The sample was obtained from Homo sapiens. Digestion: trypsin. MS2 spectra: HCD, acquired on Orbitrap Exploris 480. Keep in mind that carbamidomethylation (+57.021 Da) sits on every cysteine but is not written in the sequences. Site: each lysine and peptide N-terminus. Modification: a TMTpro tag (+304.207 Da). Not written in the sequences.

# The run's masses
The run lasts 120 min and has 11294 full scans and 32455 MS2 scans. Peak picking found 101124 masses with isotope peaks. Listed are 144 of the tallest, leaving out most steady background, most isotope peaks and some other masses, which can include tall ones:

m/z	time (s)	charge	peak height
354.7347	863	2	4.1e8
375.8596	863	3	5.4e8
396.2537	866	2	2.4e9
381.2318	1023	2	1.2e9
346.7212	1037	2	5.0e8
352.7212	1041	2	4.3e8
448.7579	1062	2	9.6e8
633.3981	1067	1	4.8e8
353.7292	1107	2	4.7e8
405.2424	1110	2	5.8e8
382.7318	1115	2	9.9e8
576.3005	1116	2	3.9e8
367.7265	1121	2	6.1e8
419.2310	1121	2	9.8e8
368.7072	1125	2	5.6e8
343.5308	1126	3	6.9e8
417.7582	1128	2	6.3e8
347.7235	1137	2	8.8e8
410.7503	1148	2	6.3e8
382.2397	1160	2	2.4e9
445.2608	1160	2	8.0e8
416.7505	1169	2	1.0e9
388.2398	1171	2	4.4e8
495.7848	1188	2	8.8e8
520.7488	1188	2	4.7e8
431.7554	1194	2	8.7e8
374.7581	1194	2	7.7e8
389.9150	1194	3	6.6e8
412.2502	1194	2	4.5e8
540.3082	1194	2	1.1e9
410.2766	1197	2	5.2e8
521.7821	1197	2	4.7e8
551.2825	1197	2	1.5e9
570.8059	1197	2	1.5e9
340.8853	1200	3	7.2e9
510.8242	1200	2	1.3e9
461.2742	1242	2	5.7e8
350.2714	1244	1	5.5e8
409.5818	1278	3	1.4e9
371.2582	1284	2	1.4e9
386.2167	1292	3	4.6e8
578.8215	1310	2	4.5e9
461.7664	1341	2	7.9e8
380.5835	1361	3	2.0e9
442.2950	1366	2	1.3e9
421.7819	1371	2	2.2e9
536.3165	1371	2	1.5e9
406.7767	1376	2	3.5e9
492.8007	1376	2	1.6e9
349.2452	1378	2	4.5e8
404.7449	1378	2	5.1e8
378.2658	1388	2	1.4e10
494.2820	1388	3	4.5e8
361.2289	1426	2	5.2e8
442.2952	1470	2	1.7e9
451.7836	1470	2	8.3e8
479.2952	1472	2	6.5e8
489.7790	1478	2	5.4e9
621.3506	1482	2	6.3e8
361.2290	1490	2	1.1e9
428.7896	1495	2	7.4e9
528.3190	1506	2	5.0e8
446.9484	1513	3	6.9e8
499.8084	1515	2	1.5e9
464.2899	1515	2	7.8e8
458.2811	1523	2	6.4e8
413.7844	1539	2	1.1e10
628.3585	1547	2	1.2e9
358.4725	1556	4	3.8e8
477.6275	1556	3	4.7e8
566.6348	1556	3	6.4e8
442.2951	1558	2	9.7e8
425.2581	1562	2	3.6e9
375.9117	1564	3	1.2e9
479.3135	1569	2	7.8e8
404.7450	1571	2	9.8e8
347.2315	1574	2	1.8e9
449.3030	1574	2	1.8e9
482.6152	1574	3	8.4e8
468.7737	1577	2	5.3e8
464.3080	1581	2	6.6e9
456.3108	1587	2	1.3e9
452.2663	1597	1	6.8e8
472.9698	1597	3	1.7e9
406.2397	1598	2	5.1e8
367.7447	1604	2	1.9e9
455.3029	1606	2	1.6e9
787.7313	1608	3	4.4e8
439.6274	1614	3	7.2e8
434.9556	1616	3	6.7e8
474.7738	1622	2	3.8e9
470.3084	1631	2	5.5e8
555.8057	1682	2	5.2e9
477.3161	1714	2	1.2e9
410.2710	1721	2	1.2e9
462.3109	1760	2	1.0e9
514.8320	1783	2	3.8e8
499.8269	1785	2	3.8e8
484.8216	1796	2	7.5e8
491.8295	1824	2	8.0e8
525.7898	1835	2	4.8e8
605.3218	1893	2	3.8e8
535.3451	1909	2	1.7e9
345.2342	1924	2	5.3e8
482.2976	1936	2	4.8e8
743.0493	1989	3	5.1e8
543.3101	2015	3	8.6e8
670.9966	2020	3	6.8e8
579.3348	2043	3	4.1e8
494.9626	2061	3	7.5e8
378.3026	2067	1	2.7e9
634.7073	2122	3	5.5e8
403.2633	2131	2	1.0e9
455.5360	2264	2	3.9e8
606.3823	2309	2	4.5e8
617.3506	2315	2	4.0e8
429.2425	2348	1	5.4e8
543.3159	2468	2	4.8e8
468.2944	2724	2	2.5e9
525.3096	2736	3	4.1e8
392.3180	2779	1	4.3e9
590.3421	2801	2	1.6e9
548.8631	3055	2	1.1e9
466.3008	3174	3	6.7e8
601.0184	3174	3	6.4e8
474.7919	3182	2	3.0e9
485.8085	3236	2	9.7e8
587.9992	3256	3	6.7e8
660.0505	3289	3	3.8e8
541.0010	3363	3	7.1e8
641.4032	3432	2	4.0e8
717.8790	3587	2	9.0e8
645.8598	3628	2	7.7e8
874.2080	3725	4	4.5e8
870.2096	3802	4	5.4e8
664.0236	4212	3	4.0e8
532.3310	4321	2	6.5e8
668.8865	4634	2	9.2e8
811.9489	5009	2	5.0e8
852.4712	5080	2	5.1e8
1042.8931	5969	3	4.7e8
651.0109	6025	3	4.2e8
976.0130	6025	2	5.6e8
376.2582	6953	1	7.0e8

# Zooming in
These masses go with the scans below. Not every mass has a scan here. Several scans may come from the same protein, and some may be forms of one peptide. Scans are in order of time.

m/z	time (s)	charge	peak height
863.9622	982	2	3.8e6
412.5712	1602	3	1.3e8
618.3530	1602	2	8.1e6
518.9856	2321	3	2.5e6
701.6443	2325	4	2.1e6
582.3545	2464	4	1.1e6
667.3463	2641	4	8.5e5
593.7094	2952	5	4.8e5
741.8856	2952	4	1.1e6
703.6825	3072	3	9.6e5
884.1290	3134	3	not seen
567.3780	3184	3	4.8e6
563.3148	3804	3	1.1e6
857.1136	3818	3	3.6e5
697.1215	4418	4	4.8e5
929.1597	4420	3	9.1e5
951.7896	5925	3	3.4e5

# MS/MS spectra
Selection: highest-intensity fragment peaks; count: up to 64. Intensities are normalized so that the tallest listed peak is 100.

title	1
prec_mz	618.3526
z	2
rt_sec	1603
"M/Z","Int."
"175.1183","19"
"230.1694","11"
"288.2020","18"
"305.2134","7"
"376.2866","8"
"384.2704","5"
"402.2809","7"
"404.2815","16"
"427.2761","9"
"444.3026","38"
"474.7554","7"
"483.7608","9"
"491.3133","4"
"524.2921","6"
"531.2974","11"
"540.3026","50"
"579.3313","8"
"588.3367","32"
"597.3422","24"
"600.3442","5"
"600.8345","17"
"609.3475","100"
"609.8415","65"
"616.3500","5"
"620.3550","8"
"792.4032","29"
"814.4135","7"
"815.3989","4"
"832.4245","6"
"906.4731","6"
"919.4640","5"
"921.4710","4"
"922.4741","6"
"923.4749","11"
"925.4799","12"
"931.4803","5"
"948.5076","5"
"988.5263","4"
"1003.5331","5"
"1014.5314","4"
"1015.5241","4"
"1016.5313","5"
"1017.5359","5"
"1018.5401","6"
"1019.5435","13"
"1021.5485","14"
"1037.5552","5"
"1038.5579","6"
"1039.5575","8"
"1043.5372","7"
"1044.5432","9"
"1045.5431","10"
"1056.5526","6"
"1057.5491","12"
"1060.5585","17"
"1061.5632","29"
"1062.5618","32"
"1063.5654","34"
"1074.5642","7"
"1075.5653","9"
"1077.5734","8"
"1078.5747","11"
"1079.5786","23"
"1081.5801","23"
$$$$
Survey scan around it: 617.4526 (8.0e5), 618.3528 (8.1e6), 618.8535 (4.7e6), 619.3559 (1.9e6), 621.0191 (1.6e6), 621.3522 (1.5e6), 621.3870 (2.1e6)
Candidate: VSEGDRLR
Certainty: secure, 98%
Peak labels: 175.12 -> y1, 288.20 -> y2, 305.21 -> intact tag, 376.29 -> a1, 404.28 -> b1, 427.28 -> y3-NH3, 444.30 -> y3, 474.76 -> b6^2, 491.31 -> b2, 531.30 -> b7^2, 609.35 -> p-H2O^2, 609.84 -> p-NH3^2, 616.35 -> y5, 620.36 -> b3, 792.40 -> b5, 814.41 -> y7-H2O, 815.40 -> y7-NH3, 832.42 -> y7, 931.48 -> b6-NH3, 948.51 -> b6

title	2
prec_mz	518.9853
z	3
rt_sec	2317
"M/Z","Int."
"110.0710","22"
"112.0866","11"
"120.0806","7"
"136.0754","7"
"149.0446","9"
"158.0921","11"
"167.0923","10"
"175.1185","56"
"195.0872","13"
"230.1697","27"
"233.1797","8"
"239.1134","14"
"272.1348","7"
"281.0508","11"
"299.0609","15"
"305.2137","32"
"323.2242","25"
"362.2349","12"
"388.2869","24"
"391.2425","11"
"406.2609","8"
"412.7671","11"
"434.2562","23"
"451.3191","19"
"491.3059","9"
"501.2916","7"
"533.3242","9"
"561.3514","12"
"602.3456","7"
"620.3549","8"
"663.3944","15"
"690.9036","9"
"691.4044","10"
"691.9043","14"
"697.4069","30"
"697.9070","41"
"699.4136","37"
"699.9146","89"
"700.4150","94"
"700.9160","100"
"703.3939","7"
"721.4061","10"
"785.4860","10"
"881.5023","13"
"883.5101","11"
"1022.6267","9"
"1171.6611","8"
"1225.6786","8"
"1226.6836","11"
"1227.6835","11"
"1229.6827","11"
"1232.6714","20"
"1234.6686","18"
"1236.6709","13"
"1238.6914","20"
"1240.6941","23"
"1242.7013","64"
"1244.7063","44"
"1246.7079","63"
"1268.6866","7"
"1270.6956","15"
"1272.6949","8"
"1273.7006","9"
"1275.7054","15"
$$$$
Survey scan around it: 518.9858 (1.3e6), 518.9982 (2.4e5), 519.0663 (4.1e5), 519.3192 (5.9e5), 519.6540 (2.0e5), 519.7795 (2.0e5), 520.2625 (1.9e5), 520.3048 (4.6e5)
Candidate: EVSTLKNR
Certainty: probable, 90%
Peak labels: 112.09 -> R-NH3 immonium, 158.09 -> y1-NH3, 175.12 -> y1, 272.13 -> y2-NH3, 305.21 -> intact tag, 406.26 -> a1, 434.26 -> b1, 533.32 -> b2, 561.35 -> y7^2, 602.35 -> b3-H2O, 620.35 -> b3, 703.39 -> b4-H2O, 721.41 -> b4, 1022.63 -> y6

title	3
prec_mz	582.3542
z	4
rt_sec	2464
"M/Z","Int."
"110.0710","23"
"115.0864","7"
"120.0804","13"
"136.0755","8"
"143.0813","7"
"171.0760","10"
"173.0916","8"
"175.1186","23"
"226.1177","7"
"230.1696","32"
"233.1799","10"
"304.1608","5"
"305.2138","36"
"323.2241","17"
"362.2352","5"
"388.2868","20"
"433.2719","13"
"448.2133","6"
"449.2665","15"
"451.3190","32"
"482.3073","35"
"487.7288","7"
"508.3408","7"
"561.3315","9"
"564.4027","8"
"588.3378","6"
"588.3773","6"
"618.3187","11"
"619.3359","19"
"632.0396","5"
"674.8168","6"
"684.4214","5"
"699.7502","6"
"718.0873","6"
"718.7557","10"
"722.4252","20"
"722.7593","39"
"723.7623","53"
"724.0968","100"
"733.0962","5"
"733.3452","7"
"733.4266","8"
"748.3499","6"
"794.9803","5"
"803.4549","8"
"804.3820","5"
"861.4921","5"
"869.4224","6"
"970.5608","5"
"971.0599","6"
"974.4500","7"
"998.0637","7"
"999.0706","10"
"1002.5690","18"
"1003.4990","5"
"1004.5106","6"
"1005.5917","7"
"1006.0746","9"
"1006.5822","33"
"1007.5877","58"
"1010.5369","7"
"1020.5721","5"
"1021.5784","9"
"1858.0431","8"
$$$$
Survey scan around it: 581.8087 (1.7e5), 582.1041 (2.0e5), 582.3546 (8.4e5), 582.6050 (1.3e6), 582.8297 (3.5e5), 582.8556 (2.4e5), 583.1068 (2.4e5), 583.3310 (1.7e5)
Candidate: QQLERQNKELK
Certainty: probable, 90%
Peak labels: 305.21 -> intact tag, 433.27 -> b1, 451.32 -> y1, 561.33 -> b2, 564.40 -> y2, 588.34 -> b9^3, 684.42 -> y6^2, 803.45 -> b4

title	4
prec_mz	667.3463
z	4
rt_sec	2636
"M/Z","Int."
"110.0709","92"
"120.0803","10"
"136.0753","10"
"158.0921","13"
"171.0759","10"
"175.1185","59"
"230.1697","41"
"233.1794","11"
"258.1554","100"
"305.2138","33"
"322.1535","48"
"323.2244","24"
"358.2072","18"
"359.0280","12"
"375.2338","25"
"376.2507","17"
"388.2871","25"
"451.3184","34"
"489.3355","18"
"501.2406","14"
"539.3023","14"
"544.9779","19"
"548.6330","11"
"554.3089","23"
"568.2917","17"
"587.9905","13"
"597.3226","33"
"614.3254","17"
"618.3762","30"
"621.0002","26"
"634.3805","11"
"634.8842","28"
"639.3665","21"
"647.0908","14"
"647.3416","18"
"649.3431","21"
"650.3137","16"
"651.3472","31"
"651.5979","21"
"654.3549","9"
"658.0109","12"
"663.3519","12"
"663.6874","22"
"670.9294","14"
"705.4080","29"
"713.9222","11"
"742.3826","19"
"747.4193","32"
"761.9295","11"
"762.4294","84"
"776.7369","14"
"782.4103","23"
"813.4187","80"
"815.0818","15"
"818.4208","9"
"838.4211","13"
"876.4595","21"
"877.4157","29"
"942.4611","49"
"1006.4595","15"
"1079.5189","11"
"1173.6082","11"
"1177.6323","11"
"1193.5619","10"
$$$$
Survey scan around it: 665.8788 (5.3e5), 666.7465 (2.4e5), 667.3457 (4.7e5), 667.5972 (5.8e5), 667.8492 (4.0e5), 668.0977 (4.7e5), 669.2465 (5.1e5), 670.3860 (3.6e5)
Candidate: ALEEETKNHEAQIQDM[Oxidation]R
Certainty: secure, 99%
Peak labels: 110.07 -> H immonium, 158.09 -> y1-NH3, 175.12 -> y1, 258.16 -> y2-CH4SO, 305.21 -> intact tag, 322.15 -> y2, 376.25 -> b1, 489.34 -> b2, 501.24 -> y4-CH4SO, 554.31 -> b9^3, 597.32 -> b10^3, 614.33 -> y5-CH4SO, 618.38 -> b3, 621.00 -> b11^3, 651.35 -> p-CH4SO^4, 651.60 -> p-CH4SO^4+i, 663.69 -> b12^3, 705.41 -> b7^2, 742.38 -> y6-CH4SO, 747.42 -> b4, 762.43 -> b8^2, 782.41 -> b15^3, 813.42 -> y7-CH4SO, 876.46 -> b5, 877.42 -> y7, 942.46 -> y8-CH4SO, 1006.46 -> y8, 1079.52 -> y9-CH4SO, 1193.56 -> y10-CH4SO

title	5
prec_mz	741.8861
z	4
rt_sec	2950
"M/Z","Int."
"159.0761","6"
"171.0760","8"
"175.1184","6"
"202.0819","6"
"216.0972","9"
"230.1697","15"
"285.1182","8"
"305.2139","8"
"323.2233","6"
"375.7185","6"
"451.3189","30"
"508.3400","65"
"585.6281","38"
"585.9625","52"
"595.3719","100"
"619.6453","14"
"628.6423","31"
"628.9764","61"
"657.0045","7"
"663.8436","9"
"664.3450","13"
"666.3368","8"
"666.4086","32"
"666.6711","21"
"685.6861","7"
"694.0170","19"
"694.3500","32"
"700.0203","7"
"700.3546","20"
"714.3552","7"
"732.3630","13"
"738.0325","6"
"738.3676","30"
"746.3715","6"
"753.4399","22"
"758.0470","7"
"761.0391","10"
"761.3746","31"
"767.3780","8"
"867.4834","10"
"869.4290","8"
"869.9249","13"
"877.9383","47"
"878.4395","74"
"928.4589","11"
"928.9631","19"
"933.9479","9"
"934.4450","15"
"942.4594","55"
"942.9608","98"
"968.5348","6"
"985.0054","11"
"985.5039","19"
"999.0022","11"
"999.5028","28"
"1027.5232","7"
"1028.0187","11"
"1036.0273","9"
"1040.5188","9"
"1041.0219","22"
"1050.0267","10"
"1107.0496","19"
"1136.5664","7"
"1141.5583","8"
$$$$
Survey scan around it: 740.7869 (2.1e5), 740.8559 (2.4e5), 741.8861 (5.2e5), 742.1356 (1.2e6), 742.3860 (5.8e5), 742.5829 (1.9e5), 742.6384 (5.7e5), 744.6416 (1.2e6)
Candidate: RHAEQERDELADEITNSASGK
Certainty: secure, 99%
Peak labels: 159.08 -> int. SA, 202.08 -> int. NS, 216.10 -> int. TN, 305.21 -> intact tag, 451.32 -> y1, 508.34 -> y2, 585.63 -> b12^3, 585.96 -> b12^3+i, 595.37 -> y3, 628.64 -> b13^3, 628.98 -> b13^3+i, 663.84 -> b8^2, 664.35 -> b8^2+i, 666.34 -> b14^3, 666.41 -> y4, 700.02 -> b15^3, 738.03 -> b16^3, 753.44 -> y5, 867.48 -> y6, 869.43 -> b12-NH3^2, 869.92 -> b12-NH3^2+i, 877.94 -> b12^2, 878.44 -> b12^2+i, 933.95 -> b13-NH3^2, 934.45 -> b13-NH3^2+i, 942.46 -> b13^2, 942.96 -> b13^2+i, 968.53 -> y7, 999.00 -> b14^2, 1040.52 -> b15-H2O^2, 1141.56 -> b17-NH3^2

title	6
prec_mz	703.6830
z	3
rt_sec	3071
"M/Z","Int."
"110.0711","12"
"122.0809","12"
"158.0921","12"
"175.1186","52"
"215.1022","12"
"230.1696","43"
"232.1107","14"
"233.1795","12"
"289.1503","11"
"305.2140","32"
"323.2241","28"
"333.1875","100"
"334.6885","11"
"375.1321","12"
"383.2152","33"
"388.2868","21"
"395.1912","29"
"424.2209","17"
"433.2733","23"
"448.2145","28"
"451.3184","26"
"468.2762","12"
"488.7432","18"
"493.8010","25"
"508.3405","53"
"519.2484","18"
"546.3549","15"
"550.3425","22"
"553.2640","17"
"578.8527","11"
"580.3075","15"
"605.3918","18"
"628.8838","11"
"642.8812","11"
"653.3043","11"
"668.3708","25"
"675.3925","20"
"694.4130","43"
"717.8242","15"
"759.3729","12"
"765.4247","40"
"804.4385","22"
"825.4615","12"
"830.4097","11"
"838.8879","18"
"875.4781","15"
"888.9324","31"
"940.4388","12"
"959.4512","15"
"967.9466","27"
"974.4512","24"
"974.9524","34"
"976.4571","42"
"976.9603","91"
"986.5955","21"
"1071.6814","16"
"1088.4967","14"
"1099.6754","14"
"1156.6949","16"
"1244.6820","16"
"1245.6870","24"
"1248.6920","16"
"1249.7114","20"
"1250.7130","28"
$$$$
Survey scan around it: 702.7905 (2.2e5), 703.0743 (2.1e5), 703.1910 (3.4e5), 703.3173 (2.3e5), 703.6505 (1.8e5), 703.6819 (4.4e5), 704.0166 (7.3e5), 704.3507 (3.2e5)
Candidate: QLEEAEEEATRAN[Deamidated]ASR
Certainty: secure, 99%
Peak labels: 158.09 -> y1-NH3, 175.12 -> y1, 305.21 -> intact tag, 333.19 -> y3, 424.22 -> y8^2, 433.27 -> b1, 448.21 -> y4, 488.74 -> y9^2, 519.25 -> y5, 546.35 -> b2, 553.26 -> y10^2, 653.30 -> y12^2, 675.39 -> b3, 717.82 -> y13^2, 759.37 -> y7-NH3, 804.44 -> b4, 830.41 -> y8-NH3, 838.89 -> y15^2, 875.48 -> b5, 888.93 -> b13^2, 959.45 -> y9-NH3, 1088.50 -> y10-NH3

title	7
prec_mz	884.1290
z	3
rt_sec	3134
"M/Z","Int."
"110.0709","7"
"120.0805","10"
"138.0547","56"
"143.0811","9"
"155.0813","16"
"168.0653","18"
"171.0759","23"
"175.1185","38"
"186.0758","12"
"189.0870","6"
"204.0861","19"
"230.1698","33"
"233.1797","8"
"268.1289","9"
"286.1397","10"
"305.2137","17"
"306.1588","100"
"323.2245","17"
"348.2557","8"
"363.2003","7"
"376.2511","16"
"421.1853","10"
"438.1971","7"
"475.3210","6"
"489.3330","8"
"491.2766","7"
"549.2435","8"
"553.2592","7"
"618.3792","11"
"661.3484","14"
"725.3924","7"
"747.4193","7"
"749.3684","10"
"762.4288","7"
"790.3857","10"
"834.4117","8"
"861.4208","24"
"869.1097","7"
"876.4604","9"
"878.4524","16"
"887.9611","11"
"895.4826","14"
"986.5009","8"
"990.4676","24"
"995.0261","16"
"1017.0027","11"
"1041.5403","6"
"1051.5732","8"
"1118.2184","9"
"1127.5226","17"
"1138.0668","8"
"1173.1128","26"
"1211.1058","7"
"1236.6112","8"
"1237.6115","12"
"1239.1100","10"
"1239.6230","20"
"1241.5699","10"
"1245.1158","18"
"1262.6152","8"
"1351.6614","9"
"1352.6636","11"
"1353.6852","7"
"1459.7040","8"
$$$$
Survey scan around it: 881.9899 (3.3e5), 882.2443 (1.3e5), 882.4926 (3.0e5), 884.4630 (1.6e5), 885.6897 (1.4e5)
Against scan 4, this peptide measures about 15.99 Da lighter. The peaks in common include that scan's b1, b2, b3, b4, b5, b8^2 and y1. Moved by the same mass: scan 4's y2 to 306.16, y7 to 861.42, y8 to 990.47.
Candidate: ALEEETKNHEAQIQDMR
Certainty: secure, 99%
Peak labels: 110.07 -> H immonium, 175.12 -> y1, 305.21 -> intact tag, 306.16 -> y2, 348.26 -> a1, 376.25 -> b1, 421.19 -> y3, 489.33 -> b2, 549.24 -> y4, 618.38 -> b3, 747.42 -> b4, 762.43 -> b8^2, 790.39 -> y6, 861.42 -> y7, 876.46 -> b5, 878.45 -> p-NH3^3, 887.96 -> y12^2, 895.48 -> b10^2, 990.47 -> y8, 995.03 -> b12^2, 1017.00 -> y14^2, 1051.57 -> b13^2, 1127.52 -> y9, 1138.07 -> y16^2, 1173.11 -> b15^2, 1241.57 -> y10

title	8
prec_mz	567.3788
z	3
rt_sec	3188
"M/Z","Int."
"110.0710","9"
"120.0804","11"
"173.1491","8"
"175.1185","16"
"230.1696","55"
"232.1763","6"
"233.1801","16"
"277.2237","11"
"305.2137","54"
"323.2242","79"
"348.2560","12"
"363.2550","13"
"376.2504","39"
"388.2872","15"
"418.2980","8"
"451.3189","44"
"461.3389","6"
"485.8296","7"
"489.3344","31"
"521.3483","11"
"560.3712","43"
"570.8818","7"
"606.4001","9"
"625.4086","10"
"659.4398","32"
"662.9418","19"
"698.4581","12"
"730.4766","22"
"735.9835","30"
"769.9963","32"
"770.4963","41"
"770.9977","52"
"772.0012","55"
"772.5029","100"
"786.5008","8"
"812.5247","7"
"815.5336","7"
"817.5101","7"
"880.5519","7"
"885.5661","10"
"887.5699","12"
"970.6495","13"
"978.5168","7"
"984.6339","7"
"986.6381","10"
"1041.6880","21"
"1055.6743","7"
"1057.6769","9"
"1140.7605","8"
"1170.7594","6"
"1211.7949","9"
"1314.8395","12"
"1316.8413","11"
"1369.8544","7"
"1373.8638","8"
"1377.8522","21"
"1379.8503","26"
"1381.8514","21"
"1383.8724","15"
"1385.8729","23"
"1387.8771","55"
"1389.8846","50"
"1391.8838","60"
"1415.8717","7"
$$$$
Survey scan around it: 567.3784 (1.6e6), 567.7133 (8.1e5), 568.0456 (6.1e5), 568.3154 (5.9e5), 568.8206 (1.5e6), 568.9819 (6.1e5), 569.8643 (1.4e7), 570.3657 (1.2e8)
Candidate: ALAVASKK
Certainty: secure, 99%
Peak labels: 305.21 -> intact tag, 348.26 -> a1, 376.25 -> b1, 451.32 -> y1, 461.34 -> a2, 485.83 -> y3^2, 489.33 -> b2, 521.35 -> y4^2, 560.37 -> b3, 570.88 -> y5^2, 606.40 -> y6^2, 625.41 -> b7^2, 659.44 -> b4, 662.94 -> y7^2, 730.48 -> b5, 817.51 -> b6, 970.65 -> y3, 1041.69 -> y4, 1140.76 -> y5, 1211.79 -> y6

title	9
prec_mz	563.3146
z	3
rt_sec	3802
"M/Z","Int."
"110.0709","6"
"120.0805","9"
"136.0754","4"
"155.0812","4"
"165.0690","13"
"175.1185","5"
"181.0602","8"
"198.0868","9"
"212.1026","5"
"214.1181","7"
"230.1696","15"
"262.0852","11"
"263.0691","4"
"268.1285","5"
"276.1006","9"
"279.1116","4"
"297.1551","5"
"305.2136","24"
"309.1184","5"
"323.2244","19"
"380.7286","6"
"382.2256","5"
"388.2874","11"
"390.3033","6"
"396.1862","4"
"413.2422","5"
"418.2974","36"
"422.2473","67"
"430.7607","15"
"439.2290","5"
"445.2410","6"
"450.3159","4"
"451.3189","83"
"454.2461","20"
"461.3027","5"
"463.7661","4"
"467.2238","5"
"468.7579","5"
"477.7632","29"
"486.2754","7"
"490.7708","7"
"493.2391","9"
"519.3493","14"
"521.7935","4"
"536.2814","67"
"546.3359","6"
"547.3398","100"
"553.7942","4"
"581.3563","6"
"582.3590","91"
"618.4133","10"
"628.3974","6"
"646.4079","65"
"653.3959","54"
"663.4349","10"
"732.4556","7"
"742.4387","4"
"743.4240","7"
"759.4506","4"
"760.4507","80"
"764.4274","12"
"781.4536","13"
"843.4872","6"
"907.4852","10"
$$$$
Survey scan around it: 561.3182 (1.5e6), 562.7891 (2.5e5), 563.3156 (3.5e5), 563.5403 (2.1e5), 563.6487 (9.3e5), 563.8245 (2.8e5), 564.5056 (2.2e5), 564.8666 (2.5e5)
Candidate: LEVNM[Oxidation]QAMK
Certainty: secure, 99%
Peak labels: 214.12 -> int. VN, 262.09 -> int. NM[Oxidation], 276.10 -> int. M[Oxidation]Q, 305.21 -> intact tag, 390.30 -> a1, 418.30 -> b1, 451.32 -> y1, 519.35 -> a2, 547.34 -> b2, 582.36 -> y2, 618.41 -> a3, 628.40 -> b3-H2O, 646.41 -> b3, 653.40 -> y3, 732.46 -> a4, 742.44 -> b4-H2O, 743.42 -> b4-NH3, 760.45 -> b4, 764.43 -> y4-NH3, 781.45 -> y4, 843.49 -> b5-CH4SO, 907.49 -> b5

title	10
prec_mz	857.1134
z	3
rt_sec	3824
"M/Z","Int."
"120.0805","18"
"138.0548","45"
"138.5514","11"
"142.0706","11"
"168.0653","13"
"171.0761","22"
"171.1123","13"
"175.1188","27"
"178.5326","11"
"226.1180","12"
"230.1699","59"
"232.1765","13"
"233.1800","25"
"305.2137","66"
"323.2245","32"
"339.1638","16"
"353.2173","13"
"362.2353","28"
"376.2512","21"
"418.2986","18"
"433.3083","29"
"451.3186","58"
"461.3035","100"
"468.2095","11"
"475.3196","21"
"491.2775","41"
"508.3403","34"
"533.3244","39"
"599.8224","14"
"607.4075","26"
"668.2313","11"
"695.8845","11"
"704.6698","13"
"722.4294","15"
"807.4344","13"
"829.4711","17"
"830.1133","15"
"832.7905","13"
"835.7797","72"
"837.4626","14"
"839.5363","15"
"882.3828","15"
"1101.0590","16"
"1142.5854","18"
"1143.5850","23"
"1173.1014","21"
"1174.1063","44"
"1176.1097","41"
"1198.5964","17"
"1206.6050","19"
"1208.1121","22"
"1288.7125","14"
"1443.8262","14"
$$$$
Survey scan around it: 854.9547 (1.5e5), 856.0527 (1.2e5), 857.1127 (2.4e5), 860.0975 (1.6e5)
Candidate: ADM[Oxidation]EDLMSSKDDVGK
Certainty: secure, 98%
Peak labels: 305.21 -> intact tag, 376.25 -> b1, 433.31 -> y1-H2O, 451.32 -> y1, 491.28 -> b2, 508.34 -> y2, 607.41 -> y3, 722.43 -> y4, 835.78 -> p-CH4SO^3, 837.46 -> y5, 882.38 -> b5, 1443.83 -> y8

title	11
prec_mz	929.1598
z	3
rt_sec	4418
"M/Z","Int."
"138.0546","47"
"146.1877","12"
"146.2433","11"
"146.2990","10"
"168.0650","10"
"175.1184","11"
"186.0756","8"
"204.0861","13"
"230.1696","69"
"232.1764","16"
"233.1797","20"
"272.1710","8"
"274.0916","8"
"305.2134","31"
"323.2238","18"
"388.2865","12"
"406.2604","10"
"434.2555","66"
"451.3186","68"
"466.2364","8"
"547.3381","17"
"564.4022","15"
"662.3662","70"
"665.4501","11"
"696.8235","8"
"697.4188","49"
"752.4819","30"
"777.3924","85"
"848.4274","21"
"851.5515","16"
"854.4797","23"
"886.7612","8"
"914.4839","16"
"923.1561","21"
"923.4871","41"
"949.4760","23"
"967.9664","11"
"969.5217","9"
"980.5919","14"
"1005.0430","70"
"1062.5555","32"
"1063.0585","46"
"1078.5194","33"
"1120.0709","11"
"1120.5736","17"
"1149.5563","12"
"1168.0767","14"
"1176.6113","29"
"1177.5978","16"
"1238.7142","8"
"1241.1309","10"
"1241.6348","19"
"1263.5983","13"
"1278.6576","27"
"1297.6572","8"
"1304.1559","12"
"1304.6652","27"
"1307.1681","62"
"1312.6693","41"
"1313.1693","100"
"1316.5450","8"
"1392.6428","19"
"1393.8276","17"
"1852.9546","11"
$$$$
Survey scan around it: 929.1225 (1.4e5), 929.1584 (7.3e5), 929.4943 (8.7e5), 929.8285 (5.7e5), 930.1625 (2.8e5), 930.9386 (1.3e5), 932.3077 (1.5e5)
Candidate: ELDDATEANEGLSREVSTLK
Certainty: secure, 99%
Peak labels: 305.21 -> intact tag, 406.26 -> a1, 434.26 -> b1, 451.32 -> y1, 547.34 -> b2, 564.40 -> y2, 662.37 -> b3, 665.45 -> y3, 697.42 -> y10^2, 752.48 -> y4, 777.39 -> b4, 848.43 -> b5, 851.55 -> y5, 854.48 -> y13^2, 923.16 -> p-H2O^3, 923.49 -> p-NH3^3, 949.48 -> b6, 967.97 -> b15^2, 969.52 -> y15^2, 980.59 -> y6, 1005.04 -> y16^2, 1062.56 -> y17^2, 1063.06 -> y17^2+i, 1078.52 -> b7, 1120.07 -> y18^2, 1120.57 -> y18^2+i, 1149.56 -> b8, 1168.08 -> b19^2, 1176.61 -> y19^2, 1263.60 -> b9, 1392.64 -> b10, 1393.83 -> y10

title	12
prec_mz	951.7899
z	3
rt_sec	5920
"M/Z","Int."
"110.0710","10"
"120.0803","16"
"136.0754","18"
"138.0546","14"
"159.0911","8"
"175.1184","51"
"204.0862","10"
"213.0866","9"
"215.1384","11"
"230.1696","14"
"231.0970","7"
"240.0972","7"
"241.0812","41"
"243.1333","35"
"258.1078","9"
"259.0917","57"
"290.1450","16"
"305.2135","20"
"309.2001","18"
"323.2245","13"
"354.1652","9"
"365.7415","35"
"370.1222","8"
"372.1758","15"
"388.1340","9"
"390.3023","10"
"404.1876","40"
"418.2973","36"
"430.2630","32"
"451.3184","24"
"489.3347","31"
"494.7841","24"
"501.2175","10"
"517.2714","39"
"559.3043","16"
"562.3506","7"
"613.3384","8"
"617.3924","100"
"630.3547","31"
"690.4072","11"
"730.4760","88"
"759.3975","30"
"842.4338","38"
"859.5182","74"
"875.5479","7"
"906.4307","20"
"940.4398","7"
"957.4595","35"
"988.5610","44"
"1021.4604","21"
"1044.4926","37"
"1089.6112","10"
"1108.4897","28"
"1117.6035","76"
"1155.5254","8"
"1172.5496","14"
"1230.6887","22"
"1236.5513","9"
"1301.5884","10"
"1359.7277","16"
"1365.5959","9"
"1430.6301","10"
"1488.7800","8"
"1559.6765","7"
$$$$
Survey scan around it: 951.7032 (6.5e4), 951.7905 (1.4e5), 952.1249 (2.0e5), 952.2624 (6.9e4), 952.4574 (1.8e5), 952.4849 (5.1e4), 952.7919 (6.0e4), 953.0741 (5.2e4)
Candidate: IAQLEEELEEEQSN[Deamidated]M[Oxidation]ELLNDR
Certainty: secure, 99%
Peak labels: 175.12 -> y1, 215.14 -> int. LE-CO, 231.10 -> int. EE-CO, 240.10 -> int. EQ-H2O, 241.08 -> int. EE-H2O, 243.13 -> int. LE, 258.11 -> int. EQ, 259.09 -> int. EE, 290.15 -> y2, 305.21 -> intact tag, 354.17 -> int. LEE-H2O, 370.12 -> int. EEE-H2O, 372.18 -> int. LEE, 388.13 -> int. EEE, 390.30 -> a1, 404.19 -> y3, 418.30 -> b1, 489.33 -> b2, 501.22 -> int. LEEE, 517.27 -> y4, 617.39 -> b3, 630.35 -> y5, 730.48 -> b4, 759.40 -> y6, 842.43 -> y7-CH4SO, 859.52 -> b5, 906.43 -> y7, 957.46 -> y8-CH4SO, 988.56 -> b6, 1021.46 -> y8, 1044.49 -> y9-CH4SO, 1089.61 -> a7, 1108.49 -> y9, 1117.60 -> b7, 1172.55 -> y10-CH4SO, 1230.69 -> b8, 1236.55 -> y10, 1301.59 -> y11-CH4SO, 1359.73 -> b9, 1365.60 -> y11, 1430.63 -> y12-CH4SO, 1488.78 -> b10, 1559.68 -> y13-CH4SO

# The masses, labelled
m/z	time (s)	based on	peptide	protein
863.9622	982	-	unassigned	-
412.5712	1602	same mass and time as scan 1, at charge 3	VSEGDRLR	MYH10
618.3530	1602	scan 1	VSEGDRLR	MYH10
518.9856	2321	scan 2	EVSTLKNR	MYH10
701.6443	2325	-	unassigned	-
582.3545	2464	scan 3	QQLERQNKELK	MYH10 (or a close relative)
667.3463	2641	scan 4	ALEEETKNHEAQIQDM[Oxidation]R	MYH10
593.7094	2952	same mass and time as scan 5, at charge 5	RHAEQERDELADEITNSASGK	MYH10
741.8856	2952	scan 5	RHAEQERDELADEITNSASGK	MYH10
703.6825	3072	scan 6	QLEEAEEEATRAN[Deamidated]ASR	MYH10
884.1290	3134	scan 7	ALEEETKNHEAQIQDMR	MYH10
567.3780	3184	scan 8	ALAVASKK	MYH10
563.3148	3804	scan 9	LEVNM[Oxidation]QAMK	MYH10
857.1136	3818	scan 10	ADM[Oxidation]EDLMSSKDDVGK	MYH10
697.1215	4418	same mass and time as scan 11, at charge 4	ELDDATEANEGLSREVSTLK	MYH10
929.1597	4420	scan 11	ELDDATEANEGLSREVSTLK	MYH10
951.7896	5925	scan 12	IAQLEEELEEEQSN[Deamidated]M[Oxidation]ELLNDR	MYH10

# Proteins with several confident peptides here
- Scans 1, 2, 3, 4, 5, 6, 7, 8, 9, 10, 11 and 12: 11 peptides of Myosin-10 (MYH10, P35580). These scans cover residues 1182-1198, 1268-1275, 1511-1525, 1565-1573, 1613-1620, 1704-1724, 1738-1758, 1788-1798, 1885-1900 and 1906-1927 of its 1976 residues. 1 of the peptides could also come from a close relative.